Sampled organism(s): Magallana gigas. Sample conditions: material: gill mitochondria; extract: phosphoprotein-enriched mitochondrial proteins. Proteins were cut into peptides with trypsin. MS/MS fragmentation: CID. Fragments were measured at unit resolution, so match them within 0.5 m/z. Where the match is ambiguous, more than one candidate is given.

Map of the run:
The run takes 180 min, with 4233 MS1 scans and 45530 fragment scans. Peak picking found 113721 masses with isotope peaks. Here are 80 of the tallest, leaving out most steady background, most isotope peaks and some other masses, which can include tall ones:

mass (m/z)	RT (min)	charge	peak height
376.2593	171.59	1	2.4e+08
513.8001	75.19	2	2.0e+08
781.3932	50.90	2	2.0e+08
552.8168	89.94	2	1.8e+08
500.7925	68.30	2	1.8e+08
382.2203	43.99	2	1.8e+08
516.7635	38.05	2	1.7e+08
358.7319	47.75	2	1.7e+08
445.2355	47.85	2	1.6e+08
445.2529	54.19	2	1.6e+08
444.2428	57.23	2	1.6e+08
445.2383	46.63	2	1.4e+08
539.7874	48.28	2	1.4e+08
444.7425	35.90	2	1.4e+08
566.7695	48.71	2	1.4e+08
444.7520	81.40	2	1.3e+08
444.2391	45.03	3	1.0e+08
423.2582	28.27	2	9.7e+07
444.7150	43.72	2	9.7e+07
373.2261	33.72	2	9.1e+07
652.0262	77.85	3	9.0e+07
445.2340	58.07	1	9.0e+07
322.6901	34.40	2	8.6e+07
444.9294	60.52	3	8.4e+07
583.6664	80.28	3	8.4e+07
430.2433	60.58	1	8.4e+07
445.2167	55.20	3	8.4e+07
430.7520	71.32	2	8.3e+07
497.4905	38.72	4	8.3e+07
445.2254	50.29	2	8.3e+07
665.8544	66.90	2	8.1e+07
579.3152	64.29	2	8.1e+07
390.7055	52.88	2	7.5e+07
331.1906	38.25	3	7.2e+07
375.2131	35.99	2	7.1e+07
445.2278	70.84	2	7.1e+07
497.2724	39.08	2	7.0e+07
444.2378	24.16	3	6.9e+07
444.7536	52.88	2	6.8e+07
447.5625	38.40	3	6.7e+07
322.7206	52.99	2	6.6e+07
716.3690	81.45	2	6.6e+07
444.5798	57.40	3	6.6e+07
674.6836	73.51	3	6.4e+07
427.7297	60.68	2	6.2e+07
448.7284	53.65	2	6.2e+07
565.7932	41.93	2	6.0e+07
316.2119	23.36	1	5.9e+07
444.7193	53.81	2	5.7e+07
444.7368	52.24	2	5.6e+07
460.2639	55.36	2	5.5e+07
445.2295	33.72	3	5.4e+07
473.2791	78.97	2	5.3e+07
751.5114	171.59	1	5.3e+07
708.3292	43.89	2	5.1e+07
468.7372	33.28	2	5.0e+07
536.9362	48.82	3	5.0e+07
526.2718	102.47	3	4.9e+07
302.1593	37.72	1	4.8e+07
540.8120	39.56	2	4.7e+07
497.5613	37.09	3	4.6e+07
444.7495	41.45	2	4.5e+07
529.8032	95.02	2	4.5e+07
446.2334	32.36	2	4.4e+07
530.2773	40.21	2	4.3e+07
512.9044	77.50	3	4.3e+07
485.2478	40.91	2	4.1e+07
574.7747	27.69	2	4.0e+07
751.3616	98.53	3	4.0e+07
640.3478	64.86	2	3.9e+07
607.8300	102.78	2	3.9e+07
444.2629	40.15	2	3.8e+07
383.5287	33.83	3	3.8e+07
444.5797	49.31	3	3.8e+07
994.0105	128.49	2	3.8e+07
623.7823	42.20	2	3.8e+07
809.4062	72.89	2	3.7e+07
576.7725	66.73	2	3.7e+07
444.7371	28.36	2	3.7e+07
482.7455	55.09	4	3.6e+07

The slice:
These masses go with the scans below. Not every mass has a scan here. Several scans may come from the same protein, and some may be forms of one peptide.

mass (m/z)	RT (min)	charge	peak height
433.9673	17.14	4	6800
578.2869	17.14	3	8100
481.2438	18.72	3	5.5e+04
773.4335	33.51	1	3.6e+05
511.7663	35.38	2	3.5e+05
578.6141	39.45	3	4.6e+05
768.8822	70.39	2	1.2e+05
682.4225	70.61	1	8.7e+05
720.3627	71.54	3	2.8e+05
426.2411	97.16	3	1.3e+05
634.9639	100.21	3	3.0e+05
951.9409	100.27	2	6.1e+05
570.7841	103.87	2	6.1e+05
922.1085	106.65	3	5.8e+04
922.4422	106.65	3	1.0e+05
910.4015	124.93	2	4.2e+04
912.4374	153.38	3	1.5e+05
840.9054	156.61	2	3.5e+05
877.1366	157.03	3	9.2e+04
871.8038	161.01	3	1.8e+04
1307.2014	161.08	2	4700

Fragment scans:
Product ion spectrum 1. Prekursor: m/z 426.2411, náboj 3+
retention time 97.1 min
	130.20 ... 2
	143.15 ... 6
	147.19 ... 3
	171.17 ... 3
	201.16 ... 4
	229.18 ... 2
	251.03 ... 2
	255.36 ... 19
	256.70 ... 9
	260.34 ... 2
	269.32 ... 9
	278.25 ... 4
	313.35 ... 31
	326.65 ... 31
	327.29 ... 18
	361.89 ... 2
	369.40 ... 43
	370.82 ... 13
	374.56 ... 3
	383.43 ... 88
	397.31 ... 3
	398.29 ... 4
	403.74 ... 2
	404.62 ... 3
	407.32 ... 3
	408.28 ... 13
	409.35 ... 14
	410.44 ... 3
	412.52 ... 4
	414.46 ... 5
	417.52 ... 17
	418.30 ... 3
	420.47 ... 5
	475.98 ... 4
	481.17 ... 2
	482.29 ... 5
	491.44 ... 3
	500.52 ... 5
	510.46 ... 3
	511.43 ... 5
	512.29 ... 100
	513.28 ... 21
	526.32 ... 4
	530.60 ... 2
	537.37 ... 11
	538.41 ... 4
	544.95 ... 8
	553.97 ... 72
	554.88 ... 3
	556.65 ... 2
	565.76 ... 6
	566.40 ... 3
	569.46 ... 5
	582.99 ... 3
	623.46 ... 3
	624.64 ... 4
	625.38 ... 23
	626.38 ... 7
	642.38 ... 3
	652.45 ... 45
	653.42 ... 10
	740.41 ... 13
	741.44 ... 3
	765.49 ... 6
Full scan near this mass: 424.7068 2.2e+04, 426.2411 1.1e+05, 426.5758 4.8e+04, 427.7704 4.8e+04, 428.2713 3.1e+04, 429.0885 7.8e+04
Matched peaks: 143.15 (a2), 147.19 (y1), 171.17 (b2), 256.70 (y4(2+)), 269.32 (b5(2+)), 278.25 (y2), 313.35 (y5(2+)), 326.65 (b6(2+)), 327.29 (b3), 370.82 (y6(2+)), 383.43 (b7(2+)), 408.28 (y3-NH3), 512.29 (y4), 513.28 (y4 iso1), 537.37 (b5), 538.41 (b5 iso1), 553.97 (y9(2+)), 625.38 (y5), 626.38 (y5 iso1), 652.45 (b6), 653.42 (b6 iso1), 740.41 (y6), 741.44 (y6 iso1), 765.49 (b7)
Sequence: GLRPLDISFMK
Conf.: 99%
Protein: Septin-2 (CGI_10024245, K1PY30, Magallana gigas)

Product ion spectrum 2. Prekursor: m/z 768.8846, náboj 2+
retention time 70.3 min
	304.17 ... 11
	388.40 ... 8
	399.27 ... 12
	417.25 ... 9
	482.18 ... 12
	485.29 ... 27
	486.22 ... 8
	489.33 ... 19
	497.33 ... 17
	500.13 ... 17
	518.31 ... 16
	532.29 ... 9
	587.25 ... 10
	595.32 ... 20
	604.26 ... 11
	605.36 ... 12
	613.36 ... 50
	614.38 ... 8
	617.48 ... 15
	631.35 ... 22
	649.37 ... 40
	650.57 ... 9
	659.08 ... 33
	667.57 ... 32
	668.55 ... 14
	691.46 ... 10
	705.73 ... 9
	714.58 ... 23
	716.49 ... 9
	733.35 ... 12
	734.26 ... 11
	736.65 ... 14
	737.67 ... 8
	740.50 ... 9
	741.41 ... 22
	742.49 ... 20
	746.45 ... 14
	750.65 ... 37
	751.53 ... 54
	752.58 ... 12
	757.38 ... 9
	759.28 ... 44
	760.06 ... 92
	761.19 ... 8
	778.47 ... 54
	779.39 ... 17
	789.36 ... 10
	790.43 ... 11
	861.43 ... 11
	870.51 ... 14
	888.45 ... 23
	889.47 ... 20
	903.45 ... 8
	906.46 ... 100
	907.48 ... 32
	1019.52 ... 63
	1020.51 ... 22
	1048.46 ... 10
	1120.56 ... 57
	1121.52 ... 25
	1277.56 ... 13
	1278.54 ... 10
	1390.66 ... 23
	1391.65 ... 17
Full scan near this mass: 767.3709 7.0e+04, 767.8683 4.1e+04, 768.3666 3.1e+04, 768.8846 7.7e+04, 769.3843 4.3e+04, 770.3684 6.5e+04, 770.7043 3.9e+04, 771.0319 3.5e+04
Matched peaks: 304.17 (b3), 388.40 (y3), 399.27 (b4-H2O), 417.25 (b4), 489.33 (y4), 518.31 (b5), 613.36 (b6-H2O), 614.38 (b6-H2O iso1), 617.48 (y10(2+)), 631.35 (b6), 649.37 (y5), 650.57 (y5 iso1), 741.41 (b7-H2O), 760.06 (precursor-H2O(2+)), 778.47 (y6), 779.39 (y6 iso1), 870.51 (b8-H2O), 888.45 (b8), 906.46 (y7), 907.48 (y7 iso1), 1019.52 (y8), 1020.51 (y8 iso1), 1048.46 (b9), 1120.56 (y9), 1121.52 (y9 iso1), 1277.56 (b11), 1278.54 (b11 iso1), 1390.66 (b12), 1391.65 (b12 iso1)
Sequence: SDTLTLQEC(cam)TQLK
Conf.: 99%
Protein: Septin-2 (CGI_10024245, K1PY30, Magallana gigas)

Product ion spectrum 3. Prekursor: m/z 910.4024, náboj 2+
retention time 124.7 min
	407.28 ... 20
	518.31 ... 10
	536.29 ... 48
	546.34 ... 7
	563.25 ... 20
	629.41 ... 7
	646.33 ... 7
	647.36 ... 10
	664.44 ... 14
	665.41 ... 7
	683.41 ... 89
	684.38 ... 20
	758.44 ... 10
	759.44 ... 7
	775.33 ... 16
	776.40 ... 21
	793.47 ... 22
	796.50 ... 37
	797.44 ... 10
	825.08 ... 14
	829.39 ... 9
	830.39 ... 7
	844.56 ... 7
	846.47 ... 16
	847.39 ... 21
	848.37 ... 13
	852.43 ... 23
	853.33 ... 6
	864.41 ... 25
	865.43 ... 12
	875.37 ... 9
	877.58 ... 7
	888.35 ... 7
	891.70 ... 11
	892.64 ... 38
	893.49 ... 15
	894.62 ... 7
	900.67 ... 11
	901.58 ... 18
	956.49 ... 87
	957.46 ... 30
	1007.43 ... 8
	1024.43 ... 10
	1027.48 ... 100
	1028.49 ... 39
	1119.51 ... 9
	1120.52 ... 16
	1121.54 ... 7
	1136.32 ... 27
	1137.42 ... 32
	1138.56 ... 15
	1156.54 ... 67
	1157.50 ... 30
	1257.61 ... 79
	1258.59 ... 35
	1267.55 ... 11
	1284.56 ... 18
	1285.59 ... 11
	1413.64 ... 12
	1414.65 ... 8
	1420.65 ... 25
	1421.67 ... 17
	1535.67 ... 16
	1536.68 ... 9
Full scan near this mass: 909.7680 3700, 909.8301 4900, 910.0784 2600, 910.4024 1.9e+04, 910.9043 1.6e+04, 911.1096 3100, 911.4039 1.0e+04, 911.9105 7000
Matched peaks: 407.28 (y3), 518.31 (y4-H2O), 536.29 (y4), 546.34 (b5-NH3), 563.25 (b5), 629.41 (y10(2+)), 646.33 (b6-H2O), 647.36 (b6-NH3), 664.44 (b6), 683.41 (y5), 684.38 (y5 iso1), 775.33 (b7-H2O), 776.40 (b7-NH3), 793.47 (b7), 796.50 (y6), 797.44 (y6 iso1), 825.08 (y13(2+)), 846.47 (b8-H2O), 847.39 (b8-NH3), 848.37 (b8-NH3 iso1), 864.41 (b8), 865.43 (b8 iso1), 901.58 (precursor-H2O(2+)), 956.49 (y7), 957.46 (y7 iso1), 1007.43 (b9-NH3), 1024.43 (b9), 1027.48 (y8), 1028.49 (y8 iso1), 1119.51 (b10-H2O), 1120.52 (b10-NH3), 1121.54 (b10-NH3 iso1), 1137.42 (b10), 1156.54 (y9), 1157.50 (y9 iso1), 1257.61 (y10), 1258.59 (y10 iso1), 1267.55 (b11-NH3), 1284.56 (b11), 1285.59 (b11 iso1), 1413.64 (b12), 1414.65 (b12 iso1), 1420.65 (y11), 1421.67 (y11 iso1), 1535.67 (y12), 1536.68 (y12 iso1)
Sequence: GNLDYTEAC(cam)IFETMR
Conf.: 99%
Protein: Steroid 21-hydroxylase (A0A8W8IQX7, Magallana gigas)

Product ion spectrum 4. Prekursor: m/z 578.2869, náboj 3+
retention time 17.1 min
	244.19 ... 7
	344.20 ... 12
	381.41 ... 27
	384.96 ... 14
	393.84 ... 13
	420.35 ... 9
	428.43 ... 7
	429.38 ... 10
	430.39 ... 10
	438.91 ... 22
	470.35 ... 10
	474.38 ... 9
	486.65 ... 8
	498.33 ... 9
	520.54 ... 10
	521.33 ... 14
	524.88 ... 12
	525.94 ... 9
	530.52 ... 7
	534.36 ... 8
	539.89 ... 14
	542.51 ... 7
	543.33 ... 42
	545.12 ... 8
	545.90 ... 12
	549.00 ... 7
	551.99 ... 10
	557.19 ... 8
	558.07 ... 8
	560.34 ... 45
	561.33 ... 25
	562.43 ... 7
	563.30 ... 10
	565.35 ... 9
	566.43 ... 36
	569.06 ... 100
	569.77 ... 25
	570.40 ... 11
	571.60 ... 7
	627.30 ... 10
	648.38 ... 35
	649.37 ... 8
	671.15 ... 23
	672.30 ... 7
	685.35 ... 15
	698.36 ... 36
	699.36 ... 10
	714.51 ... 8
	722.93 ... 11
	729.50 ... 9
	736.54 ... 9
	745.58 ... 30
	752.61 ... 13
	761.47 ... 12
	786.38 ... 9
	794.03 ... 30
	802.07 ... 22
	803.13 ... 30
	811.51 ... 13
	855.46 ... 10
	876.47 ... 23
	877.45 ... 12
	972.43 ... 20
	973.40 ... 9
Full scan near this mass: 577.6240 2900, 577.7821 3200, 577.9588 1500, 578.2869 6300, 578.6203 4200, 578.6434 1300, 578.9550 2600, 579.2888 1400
Matched peaks: 244.19 (b2), 381.41 (y6(2+)), 393.84 (b7(2+)), 420.35 (b8-H2O(2+)), 429.38 (b8(2+)), 438.91 (y7(2+)), 470.35 (b4), 474.38 (y8(2+)), 486.65 (b9(2+) or b13(3+)), 524.88 (y9(2+)), 534.36 (b10-H2O(2+)), 543.33 (b10(2+)), 557.19 (b5), 561.33 (y4), 562.43 (y4 iso1), 648.38 (y5), 649.37 (y5 iso1), 685.35 (b6), 729.50 (b13(2+)), 745.58 (y13(2+)), 761.47 (y6), 786.38 (b7), 794.03 (b14(2+)), 876.47 (y7), 877.45 (y7 iso1), 972.43 (b9), 973.40 (b9 iso1)
Sequence: SRPESQTADLSEREK
Conf.: 99%
Protein: a variant or close relative of Septin-2 (CGI_10024245, K1PY30, Magallana gigas)

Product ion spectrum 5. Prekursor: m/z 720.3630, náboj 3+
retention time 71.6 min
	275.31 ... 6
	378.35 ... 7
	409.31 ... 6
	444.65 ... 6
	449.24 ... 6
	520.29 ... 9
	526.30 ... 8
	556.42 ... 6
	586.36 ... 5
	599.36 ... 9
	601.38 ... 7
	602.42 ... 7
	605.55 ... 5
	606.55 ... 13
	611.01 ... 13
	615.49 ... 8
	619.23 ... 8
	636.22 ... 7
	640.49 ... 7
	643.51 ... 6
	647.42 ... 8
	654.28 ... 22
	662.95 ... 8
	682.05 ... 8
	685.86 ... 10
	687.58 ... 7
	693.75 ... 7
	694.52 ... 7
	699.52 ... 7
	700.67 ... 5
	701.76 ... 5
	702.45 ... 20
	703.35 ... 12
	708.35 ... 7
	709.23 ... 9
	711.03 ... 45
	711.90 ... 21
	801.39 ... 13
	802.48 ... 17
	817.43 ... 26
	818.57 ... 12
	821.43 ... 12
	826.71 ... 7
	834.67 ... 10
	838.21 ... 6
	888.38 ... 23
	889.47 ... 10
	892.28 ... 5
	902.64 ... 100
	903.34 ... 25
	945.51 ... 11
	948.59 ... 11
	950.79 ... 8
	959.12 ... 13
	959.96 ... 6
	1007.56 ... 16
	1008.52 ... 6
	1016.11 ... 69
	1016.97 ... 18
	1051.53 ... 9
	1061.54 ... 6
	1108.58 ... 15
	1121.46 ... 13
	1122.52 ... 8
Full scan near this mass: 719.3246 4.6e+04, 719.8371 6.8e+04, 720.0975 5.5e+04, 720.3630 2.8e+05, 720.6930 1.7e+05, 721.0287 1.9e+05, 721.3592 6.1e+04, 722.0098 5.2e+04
Matched peaks: 275.31 (y2), 409.31 (y7(2+)), 526.30 (y9(2+)), 636.22 (b10(2+)), 643.51 (y11(2+)), 647.42 (y5), 817.43 (y7), 818.57 (y7 iso1), 888.38 (y8), 889.47 (y8 iso1), 902.64 (y15(2+)), 945.51 (b8), 959.12 (y16(2+)), 1016.11 (y17(2+)), 1051.53 (y9), 1108.58 (b9)
Sequence: KNLPEYEAYYAGLNEEKK
Conf.: 99%
Protein: Cytochrome b-c1 complex subunit 8 (A0A8W8MVG7, Magallana gigas)

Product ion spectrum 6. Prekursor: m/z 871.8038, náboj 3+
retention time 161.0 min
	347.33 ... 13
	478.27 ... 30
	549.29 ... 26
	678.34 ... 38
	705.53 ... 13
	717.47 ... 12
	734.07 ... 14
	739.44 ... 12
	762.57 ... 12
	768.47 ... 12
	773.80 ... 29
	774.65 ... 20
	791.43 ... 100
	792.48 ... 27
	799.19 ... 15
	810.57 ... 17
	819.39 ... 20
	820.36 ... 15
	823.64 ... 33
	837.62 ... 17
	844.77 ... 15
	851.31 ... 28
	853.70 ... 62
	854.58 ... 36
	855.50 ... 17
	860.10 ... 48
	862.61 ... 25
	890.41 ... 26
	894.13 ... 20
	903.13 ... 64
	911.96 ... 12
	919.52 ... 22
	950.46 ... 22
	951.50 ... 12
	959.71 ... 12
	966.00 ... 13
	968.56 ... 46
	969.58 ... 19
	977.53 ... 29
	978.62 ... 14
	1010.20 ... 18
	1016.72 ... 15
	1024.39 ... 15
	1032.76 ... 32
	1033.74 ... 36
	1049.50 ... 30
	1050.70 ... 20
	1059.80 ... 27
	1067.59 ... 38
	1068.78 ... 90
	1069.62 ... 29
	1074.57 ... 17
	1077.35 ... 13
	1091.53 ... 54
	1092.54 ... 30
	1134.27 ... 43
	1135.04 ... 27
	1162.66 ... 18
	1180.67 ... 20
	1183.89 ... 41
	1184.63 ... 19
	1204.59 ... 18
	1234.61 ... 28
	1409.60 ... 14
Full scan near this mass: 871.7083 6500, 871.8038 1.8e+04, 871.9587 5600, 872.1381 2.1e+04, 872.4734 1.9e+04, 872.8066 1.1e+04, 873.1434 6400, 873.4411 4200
Matched peaks: 347.33 (y3), 478.27 (y4), 549.29 (y5), 678.34 (y6), 705.53 (b13(2+)), 717.47 (y13(2+)), 773.80 (y14(2+)), 791.43 (y7), 792.48 (y7 iso1), 819.39 (b15(2+)), 823.64 (y15(2+)), 853.70 (b16-H2O(2+)), 862.61 (b16(2+)), 890.41 (y8), 903.13 (b17-H2O(2+)), 911.96 (b17(2+)), 950.46 (b9-H2O), 959.71 (b18-H2O(2+)), 966.00 (y17(2+)), 968.56 (b9 or b18(2+)), 977.53 (y9), 978.62 (y9 iso1), 1016.72 (y18(2+)), 1032.76 (b19(2+)), 1049.50 (b10-H2O), 1059.80 (b20-H2O(2+)), 1067.59 (b10), 1068.78 (b20(2+)), 1074.57 (y10-NH3), 1091.53 (y10), 1092.54 (y10 iso1), 1134.27 (b21(2+)), 1162.66 (b11-H2O), 1180.67 (b11), 1183.89 (b22(2+)), 1204.59 (y11), 1234.61 (b23(2+)), 1409.60 (b13)
Sequence: LSVGPQTWVVLNDINSVLEAMVTK
Conf.: 99%
Protein: Steroid 21-hydroxylase (A0A8W8IQX7, Magallana gigas)

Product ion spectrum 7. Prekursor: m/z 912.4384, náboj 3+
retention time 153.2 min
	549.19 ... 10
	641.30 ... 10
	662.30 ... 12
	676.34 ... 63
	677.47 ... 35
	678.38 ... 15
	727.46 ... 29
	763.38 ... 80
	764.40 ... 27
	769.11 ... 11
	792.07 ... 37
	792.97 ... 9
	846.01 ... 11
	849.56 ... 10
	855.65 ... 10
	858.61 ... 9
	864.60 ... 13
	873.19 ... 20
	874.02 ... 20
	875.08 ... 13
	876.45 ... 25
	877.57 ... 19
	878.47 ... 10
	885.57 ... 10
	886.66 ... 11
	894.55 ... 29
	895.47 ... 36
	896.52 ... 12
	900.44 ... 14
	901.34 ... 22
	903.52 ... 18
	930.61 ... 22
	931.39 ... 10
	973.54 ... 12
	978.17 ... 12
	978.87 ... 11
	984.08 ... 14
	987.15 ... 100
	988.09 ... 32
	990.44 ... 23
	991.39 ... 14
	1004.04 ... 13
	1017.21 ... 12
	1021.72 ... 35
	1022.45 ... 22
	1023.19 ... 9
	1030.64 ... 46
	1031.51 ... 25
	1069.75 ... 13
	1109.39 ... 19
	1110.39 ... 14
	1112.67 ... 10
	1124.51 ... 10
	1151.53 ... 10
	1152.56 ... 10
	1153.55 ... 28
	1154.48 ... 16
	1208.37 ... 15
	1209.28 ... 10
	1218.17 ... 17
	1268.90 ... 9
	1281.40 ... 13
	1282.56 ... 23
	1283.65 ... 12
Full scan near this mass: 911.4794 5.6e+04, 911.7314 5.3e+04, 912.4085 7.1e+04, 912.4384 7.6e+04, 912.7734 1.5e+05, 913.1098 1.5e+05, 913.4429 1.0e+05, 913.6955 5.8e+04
Matched peaks: 641.30 (b5), 676.34 (y5), 677.47 (y5 iso1), 727.46 (b13(2+)), 763.38 (y6), 764.40 (y6 iso1), 792.07 (b14(2+)), 876.45 (y7), 930.61 (b16(2+)), 984.08 (y17(2+)), 987.15 (b17(2+)), 990.44 (y8), 991.39 (y8 iso1), 1030.64 (b18(2+)), 1152.56 (b20(2+)), 1153.55 (y9), 1154.48 (y9 iso1), 1282.56 (y10), 1283.65 (y10 iso1)
Sequence: (pyro)-QFHNMKPNAVGFVEYNLSPFEQR
Conf.: 99%
Protein: Cytochrome b-c1 complex subunit 8 (A0A8W8MVG7, Magallana gigas)

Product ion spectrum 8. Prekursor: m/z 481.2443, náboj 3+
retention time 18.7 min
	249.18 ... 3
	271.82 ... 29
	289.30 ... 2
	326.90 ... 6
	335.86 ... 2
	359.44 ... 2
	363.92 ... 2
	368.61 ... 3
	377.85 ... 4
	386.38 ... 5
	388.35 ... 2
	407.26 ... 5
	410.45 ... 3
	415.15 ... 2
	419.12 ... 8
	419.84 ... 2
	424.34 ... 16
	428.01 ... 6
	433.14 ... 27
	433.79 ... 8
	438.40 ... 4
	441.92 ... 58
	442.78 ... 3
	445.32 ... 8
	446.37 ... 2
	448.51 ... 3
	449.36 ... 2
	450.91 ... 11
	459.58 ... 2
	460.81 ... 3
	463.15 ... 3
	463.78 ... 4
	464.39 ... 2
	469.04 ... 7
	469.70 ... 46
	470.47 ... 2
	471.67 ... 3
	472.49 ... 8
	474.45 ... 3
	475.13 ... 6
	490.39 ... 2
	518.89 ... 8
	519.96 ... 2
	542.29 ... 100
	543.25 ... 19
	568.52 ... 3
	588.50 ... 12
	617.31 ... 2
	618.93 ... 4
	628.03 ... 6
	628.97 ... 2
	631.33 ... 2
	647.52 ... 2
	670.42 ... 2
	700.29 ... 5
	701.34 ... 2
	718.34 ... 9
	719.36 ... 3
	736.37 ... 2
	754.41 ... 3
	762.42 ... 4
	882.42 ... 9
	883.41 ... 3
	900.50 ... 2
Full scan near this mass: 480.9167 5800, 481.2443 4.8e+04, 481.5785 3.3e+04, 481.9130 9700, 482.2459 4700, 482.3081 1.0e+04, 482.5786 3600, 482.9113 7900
Matched peaks: 249.18 (b2-H2O), 271.82 (y5(2+)), 388.35 (y3), 441.92 (b7-H2O(2+)), 445.32 (y4), 446.37 (y4 iso1), 450.91 (b7(2+) or y8-H2O(2+)), 542.29 (y5), 543.25 (y5 iso1), 588.50 (y10(2+)), 670.42 (y6), 882.42 (b7-H2O)
Sequence: EHKETFQPGVNR
Conf.: 99%
Protein: Steroid 21-hydroxylase (A0A8W8IQX7, Magallana gigas)

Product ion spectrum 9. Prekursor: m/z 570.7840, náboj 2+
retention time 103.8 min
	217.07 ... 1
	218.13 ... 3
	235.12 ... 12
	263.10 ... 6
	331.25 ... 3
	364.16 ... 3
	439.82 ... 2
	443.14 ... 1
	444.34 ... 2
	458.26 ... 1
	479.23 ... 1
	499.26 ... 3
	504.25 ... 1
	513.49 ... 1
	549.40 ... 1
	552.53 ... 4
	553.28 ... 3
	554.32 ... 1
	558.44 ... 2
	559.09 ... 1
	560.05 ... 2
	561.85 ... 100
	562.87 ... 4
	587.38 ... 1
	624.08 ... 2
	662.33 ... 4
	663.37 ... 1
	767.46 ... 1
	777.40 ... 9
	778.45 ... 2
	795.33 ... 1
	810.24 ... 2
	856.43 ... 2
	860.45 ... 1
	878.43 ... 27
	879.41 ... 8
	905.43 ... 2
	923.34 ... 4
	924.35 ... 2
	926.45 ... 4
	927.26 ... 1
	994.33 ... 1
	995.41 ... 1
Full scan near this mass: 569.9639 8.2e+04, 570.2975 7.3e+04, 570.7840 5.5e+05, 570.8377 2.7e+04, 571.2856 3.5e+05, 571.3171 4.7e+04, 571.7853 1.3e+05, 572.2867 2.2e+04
Matched peaks: 218.13 (y2), 235.12 (a2), 263.10 (b2), 331.25 (y3), 364.16 (b3), 444.34 (y4), 561.85 (precursor-H2O(2+)), 662.33 (y6), 663.37 (y6 iso1), 777.40 (y7), 778.45 (y7 iso1), 810.24 (b7), 878.43 (y8), 879.41 (y8 iso1), 923.34 (b8), 924.35 (b8 iso1)
Sequence: DFTDSMLIAK
Conf.: 99%
Protein: Steroid 21-hydroxylase (A0A8W8IQX7, Magallana gigas)

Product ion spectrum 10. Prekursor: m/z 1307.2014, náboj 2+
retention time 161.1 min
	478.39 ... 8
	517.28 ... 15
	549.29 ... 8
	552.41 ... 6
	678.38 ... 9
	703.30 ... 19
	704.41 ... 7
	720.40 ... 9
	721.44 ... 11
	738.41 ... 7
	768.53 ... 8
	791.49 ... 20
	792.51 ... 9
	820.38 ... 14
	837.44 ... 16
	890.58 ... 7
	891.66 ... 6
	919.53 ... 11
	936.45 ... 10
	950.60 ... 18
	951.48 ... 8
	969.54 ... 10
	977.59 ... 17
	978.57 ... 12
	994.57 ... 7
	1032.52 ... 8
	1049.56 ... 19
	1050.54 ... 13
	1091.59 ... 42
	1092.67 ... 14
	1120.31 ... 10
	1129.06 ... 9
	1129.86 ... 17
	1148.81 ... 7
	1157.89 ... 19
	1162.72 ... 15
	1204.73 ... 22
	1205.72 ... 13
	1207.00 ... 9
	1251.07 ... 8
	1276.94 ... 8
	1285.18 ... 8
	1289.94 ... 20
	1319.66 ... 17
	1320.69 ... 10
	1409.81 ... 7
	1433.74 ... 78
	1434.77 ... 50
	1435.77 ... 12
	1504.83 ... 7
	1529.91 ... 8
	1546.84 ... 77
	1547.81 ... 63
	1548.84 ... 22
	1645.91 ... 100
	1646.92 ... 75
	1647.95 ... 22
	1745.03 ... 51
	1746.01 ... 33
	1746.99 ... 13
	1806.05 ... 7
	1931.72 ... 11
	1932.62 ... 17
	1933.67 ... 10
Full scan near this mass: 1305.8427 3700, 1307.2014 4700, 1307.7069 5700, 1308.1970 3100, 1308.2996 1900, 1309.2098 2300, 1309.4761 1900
The same neutral mass as scan 6, at another charge and at about the same time. The peaks in common include scan 6's y4, y5, y6, y7, y8, y9, y10 and y11.
Matched peaks: 478.39 (y4), 549.29 (y5), 678.38 (y6), 791.49 (y7), 792.51 (y7 iso1), 890.58 (y8), 950.60 (b9-H2O), 977.59 (y9), 978.57 (y9 iso1), 1049.56 (b10-H2O), 1091.59 (y10), 1092.67 (y10 iso1), 1120.31 (y20-H2O(2+)), 1129.06 (y20(2+)), 1148.81 (y21-H2O(2+)), 1157.89 (y21(2+)), 1162.72 (b11-H2O), 1204.73 (y11), 1205.72 (y11 iso1), 1319.66 (y12), 1320.69 (y12 iso1), 1409.81 (b13), 1433.74 (y13), 1434.77 (y13 iso1), 1504.83 (b14-H2O), 1529.91 (y14-NH3), 1546.84 (y14), 1547.81 (y14 iso1), 1645.91 (y15), 1646.92 (y15 iso1), 1745.03 (y16), 1746.01 (y16 iso1), 1806.05 (b17-NH3)
Sequence: LSVGPQTWVVLNDINSVLEAMVTK
Conf.: 99%
Protein: Steroid 21-hydroxylase (A0A8W8IQX7, Magallana gigas)

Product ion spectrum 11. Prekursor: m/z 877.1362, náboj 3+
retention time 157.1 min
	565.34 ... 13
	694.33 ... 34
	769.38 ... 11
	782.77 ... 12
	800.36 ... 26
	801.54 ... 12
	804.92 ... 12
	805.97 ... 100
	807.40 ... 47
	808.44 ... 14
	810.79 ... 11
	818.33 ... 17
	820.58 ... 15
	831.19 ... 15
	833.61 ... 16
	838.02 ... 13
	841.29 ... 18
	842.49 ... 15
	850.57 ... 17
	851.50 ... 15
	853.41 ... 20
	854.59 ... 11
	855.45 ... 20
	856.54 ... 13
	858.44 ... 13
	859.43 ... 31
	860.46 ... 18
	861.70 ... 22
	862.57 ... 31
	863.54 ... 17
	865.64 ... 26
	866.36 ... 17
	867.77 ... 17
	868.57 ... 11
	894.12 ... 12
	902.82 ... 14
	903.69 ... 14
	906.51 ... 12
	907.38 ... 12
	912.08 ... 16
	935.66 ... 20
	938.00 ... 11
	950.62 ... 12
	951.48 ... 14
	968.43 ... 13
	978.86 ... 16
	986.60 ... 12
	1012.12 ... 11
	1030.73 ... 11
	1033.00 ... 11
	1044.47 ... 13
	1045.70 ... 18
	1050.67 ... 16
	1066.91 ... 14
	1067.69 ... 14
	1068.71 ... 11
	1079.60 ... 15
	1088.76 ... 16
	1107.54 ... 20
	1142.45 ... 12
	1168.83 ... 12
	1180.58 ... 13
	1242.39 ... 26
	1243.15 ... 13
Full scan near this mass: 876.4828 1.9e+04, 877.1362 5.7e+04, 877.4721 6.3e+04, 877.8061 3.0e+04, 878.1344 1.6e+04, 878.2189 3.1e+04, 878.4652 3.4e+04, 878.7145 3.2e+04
Against scan 6, the neutral mass is about 16.00 Da heavier. Recurring here: that scan's b10, b11, b16(2+), b17(2+) and b19(2+). Shifted by that mass, divided by the ion's charge: that scan's b23(2+) to 1242.39, y5 to 565.34, y6 to 694.33, y7 to 807.40, y8 to 906.51.
Matched peaks: 565.34 (y5), 694.33 (y6), 807.40 (y7), 808.44 (y7 iso1), 862.57 (b16(2+)), 906.51 (y8), 912.08 (b17(2+)), 951.48 (b9-NH3), 968.43 (b9 or b18(2+)), 1033.00 (b19(2+)), 1067.69 (b10), 1088.76 (y19(2+)), 1107.54 (y10), 1180.58 (b11), 1242.39 (b23(2+))
Sequence: LSVGPQTWVVLNDINSVLEAM(ox)VTK
Conf.: 90%
Protein: Steroid 21-hydroxylase (A0A8W8IQX7, Magallana gigas)

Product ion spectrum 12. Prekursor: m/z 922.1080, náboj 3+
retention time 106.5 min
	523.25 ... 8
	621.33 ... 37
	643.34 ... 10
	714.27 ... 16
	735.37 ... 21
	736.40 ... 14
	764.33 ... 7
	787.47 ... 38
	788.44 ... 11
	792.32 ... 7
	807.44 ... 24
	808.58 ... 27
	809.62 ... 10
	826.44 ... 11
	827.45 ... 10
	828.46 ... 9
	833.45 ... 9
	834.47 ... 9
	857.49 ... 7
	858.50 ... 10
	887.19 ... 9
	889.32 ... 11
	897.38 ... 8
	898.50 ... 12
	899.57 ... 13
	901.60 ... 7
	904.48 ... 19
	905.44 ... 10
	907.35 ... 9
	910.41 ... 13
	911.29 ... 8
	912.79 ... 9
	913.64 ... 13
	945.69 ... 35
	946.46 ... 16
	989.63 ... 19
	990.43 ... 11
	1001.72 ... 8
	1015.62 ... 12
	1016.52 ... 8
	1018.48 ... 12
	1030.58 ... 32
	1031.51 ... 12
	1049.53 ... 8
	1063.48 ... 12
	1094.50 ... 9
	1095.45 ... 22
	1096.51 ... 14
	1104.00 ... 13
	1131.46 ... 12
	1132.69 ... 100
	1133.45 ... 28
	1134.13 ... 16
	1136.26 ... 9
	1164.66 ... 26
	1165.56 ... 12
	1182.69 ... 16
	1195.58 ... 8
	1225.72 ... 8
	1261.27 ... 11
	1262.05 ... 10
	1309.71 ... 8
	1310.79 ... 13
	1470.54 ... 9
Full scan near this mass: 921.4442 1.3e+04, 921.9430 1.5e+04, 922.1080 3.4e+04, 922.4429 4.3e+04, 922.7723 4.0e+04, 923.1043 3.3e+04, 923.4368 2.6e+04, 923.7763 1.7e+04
Matched peaks: 621.33 (y5), 735.37 (y7), 857.49 (b9-H2O), 858.50 (b16(2+) or b9-NH3), 897.38 (y16(2+)), 945.69 (y17(2+)), 1015.62 (b19(2+)), 1030.58 (y19(2+)), 1049.53 (y10), 1104.00 (y20(2+)), 1132.69 (y21(2+)), 1164.66 (y11), 1165.56 (y11 iso1), 1225.72 (y23(2+)), 1261.27 (b24(2+)), 1309.71 (b25(2+))
Sequence: ISNSVGFGIPHMTVC(cam)DSQVGGYDVPK
Conf.: 99%
Protein: Steroid 21-hydroxylase (A0A8W8IQX7, Magallana gigas)

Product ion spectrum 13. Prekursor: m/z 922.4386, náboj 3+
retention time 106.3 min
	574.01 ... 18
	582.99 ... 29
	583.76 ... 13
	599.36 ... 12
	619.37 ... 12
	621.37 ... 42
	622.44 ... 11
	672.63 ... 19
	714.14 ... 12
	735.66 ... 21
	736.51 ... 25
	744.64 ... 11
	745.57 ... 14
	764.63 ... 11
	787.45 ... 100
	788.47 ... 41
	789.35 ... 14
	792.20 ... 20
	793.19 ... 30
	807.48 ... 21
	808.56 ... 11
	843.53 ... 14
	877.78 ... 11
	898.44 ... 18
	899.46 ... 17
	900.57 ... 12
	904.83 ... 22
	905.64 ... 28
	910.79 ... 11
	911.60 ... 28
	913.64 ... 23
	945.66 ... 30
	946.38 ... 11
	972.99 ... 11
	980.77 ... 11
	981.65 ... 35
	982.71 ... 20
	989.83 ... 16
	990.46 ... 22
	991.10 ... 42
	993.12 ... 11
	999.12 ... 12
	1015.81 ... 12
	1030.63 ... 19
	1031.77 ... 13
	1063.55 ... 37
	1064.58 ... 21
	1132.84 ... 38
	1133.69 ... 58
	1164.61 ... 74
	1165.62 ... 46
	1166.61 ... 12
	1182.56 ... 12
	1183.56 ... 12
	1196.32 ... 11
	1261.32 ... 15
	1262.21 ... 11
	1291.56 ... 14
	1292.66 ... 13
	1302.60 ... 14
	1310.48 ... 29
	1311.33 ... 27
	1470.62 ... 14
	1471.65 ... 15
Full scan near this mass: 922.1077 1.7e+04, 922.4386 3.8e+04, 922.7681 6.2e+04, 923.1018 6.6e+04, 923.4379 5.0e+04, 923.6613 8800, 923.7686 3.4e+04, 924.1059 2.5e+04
Matched peaks: none made
Sequence: no confident match

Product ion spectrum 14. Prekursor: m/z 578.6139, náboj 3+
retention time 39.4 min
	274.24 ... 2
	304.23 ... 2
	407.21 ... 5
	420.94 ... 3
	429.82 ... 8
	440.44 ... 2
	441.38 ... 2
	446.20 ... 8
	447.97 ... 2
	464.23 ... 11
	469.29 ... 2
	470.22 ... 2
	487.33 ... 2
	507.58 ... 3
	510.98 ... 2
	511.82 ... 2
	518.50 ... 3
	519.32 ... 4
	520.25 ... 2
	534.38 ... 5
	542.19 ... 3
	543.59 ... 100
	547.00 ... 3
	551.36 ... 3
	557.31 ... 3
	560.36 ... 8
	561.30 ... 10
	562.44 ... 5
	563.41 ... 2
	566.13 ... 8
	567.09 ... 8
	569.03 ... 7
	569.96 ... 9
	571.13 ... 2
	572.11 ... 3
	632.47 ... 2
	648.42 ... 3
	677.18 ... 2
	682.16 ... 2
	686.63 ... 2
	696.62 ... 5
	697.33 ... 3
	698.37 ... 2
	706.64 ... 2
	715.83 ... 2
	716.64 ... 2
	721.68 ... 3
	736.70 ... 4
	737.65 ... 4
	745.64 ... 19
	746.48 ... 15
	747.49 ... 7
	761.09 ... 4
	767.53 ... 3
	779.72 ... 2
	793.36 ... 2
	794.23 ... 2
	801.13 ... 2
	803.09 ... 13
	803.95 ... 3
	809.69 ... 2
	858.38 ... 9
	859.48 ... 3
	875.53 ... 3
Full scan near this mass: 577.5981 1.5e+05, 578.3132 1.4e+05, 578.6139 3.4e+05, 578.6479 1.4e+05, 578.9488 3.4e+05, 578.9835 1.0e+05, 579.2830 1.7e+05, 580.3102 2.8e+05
Relative to scan 4, the neutral mass is about 0.98 Da heavier. The peaks in common include that scan's b5, b10(2+), y4, y5 and y13(2+).
Matched peaks: 543.59 (b10(2+)), 557.31 (b5), 561.30 (y4), 648.42 (y5), 697.33 (y12(2+)), 745.64 (y13(2+)), 858.38 (b8), 859.48 (b8 iso1)
Sequence: SRPESQ(deam)TADLSEREK
Conf.: 95%
Protein: a variant or close relative of Septin-2 (CGI_10024245, K1PY30, Magallana gigas)

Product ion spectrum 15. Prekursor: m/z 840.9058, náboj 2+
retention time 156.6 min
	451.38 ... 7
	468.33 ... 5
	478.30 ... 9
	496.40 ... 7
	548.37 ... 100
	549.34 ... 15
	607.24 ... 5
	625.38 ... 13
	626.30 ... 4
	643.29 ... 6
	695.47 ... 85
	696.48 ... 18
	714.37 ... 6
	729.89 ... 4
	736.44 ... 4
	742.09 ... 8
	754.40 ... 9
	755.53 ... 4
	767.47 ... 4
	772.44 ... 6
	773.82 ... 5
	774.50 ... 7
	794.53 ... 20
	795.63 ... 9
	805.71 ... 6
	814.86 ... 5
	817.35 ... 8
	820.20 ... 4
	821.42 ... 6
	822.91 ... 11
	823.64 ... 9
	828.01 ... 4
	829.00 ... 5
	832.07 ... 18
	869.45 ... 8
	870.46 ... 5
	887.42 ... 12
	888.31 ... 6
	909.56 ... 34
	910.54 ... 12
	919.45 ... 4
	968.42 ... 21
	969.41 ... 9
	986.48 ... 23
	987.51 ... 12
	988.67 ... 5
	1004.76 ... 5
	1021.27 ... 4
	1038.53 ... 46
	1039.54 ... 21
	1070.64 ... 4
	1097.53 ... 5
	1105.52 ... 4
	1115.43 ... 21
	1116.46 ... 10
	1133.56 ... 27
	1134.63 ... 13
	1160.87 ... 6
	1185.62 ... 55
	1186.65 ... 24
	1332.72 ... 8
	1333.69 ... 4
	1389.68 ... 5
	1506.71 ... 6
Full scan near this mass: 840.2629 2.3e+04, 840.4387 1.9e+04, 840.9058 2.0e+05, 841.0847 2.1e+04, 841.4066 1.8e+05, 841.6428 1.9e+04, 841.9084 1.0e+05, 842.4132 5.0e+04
Matched peaks: 451.38 (y3), 468.33 (a5), 478.30 (b5-H2O), 496.40 (b5), 548.37 (y4), 549.34 (y4 iso1), 625.38 (b6-H2O), 643.29 (b6), 695.47 (y5), 696.48 (y5 iso1), 754.40 (b7-H2O), 755.53 (b7-H2O iso1), 767.47 (y13(2+)), 772.44 (b7), 794.53 (y6), 795.63 (y6 iso1), 832.07 (precursor-H2O(2+)), 869.45 (b8-H2O), 870.46 (b8-H2O iso1), 887.42 (b8), 888.31 (b8 iso1), 909.56 (y7), 910.54 (y7 iso1), 968.42 (b9-H2O), 969.41 (b9-H2O iso1), 986.48 (b9), 987.51 (b9 iso1), 1038.53 (y8), 1039.54 (y8 iso1), 1105.52 (a10), 1133.56 (b10), 1134.63 (b10 iso1), 1185.62 (y9), 1186.65 (y9 iso1), 1332.72 (y10), 1333.69 (y10 iso1), 1389.68 (y11), 1506.71 (b13)
Sequence: FGSGFFEDVFPYLR
Conf.: 99%
Protein: Steroid 21-hydroxylase (A0A8W8IQX7, Magallana gigas)

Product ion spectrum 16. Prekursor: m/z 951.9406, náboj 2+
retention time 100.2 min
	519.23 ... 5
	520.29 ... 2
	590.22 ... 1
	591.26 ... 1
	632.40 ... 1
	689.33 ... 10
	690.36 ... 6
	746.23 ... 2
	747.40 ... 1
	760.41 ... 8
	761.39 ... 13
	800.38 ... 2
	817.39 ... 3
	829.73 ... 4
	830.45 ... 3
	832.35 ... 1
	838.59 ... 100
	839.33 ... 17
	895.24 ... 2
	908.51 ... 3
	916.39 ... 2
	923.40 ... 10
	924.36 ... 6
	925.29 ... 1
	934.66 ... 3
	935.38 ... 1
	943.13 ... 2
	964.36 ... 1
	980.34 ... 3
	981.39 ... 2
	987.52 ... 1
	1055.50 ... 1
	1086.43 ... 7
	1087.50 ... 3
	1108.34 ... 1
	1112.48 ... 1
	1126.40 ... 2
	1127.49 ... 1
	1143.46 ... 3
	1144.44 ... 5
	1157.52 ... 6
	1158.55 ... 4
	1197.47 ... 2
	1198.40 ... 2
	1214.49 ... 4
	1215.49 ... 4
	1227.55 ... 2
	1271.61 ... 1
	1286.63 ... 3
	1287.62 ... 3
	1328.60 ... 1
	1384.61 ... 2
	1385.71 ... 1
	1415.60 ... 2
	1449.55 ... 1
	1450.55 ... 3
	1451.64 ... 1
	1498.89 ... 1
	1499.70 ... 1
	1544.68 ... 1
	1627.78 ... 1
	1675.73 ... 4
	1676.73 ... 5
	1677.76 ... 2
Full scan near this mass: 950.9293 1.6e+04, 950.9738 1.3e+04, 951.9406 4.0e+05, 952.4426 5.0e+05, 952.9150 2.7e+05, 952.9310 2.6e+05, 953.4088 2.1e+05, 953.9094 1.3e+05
Matched peaks: 519.23 (y4), 520.29 (y4 iso1), 689.33 (y6), 690.36 (y6 iso1), 746.23 (b6), 747.40 (b6 iso1), 760.41 (y7), 817.39 (b7), 838.59 (y14(2+)), 923.40 (y8), 924.36 (y8 iso1), 980.34 (b8), 981.39 (b8 iso1), 1086.43 (y9), 1087.50 (y9 iso1), 1126.40 (b9-NH3), 1127.49 (b9-NH3 iso1), 1143.46 (b9), 1157.52 (y10), 1158.55 (y10 iso1), 1214.49 (b10), 1286.63 (y11), 1384.61 (b12), 1385.71 (b12 iso1), 1675.73 (y14), 1676.73 (y14 iso1)
Sequence: NLPEYEAYYAGLNEEK
Conf.: 99%
Protein: Cytochrome b-c1 complex subunit 8 (A0A8W8MVG7, Magallana gigas)

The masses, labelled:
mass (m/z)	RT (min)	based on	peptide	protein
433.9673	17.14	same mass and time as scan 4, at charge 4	SRPESQTADLSEREK	a variant or close relative of Septin-2 (K1PY30)
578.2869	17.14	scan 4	SRPESQTADLSEREK	a variant or close relative of Septin-2 (K1PY30)
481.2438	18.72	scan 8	EHKETFQPGVNR	Steroid 21-hydroxylase (A0A8W8IQX7)
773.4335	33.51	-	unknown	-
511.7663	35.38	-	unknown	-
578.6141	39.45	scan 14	SRPESQ(deam)TADLSEREK	a variant or close relative of Septin-2 (K1PY30)
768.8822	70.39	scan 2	SDTLTLQEC(cam)TQLK	Septin-2 (K1PY30)
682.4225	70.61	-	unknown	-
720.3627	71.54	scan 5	KNLPEYEAYYAGLNEEKK	Cytochrome b-c1 complex subunit 8 (A0A8W8MVG7)
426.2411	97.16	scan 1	GLRPLDISFMK	Septin-2 (K1PY30)
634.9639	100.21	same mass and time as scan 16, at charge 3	NLPEYEAYYAGLNEEK	Cytochrome b-c1 complex subunit 8 (A0A8W8MVG7)
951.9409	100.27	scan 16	NLPEYEAYYAGLNEEK	Cytochrome b-c1 complex subunit 8 (A0A8W8MVG7)
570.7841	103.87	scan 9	DFTDSMLIAK	Steroid 21-hydroxylase (A0A8W8IQX7)
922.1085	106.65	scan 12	ISNSVGFGIPHMTVC(cam)DSQVGGYDVPK	Steroid 21-hydroxylase (A0A8W8IQX7)
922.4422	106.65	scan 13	unknown	-
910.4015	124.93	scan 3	GNLDYTEAC(cam)IFETMR	Steroid 21-hydroxylase (A0A8W8IQX7)
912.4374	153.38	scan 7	(pyro)-QFHNMKPNAVGFVEYNLSPFEQR	Cytochrome b-c1 complex subunit 8 (A0A8W8MVG7)
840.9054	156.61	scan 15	FGSGFFEDVFPYLR	Steroid 21-hydroxylase (A0A8W8IQX7)
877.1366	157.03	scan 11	LSVGPQTWVVLNDINSVLEAM(ox)VTK	Steroid 21-hydroxylase (A0A8W8IQX7)
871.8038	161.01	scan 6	LSVGPQTWVVLNDINSVLEAMVTK	Steroid 21-hydroxylase (A0A8W8IQX7)
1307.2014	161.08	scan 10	LSVGPQTWVVLNDINSVLEAMVTK	Steroid 21-hydroxylase (A0A8W8IQX7)

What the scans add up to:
- Scans 1, 2, 4 and 14: 3 peptides of Septin-2 (CGI_10024245, K1PY30, Magallana gigas) or of its close relatives.
- Scans 3, 6, 8, 9, 10, 11, 12 and 15: 6 peptides of Steroid 21-hydroxylase (A0A8W8IQX7, Magallana gigas). These scans cover residues 70-93, 211-224, 252-273 and 348-388 of its 499 residues.
- Scans 5, 7 and 16: 3 peptides of Cytochrome b-c1 complex subunit 8 (A0A8W8MVG7, Magallana gigas). These scans cover residues 17-39 and 88-105 of its 105 residues.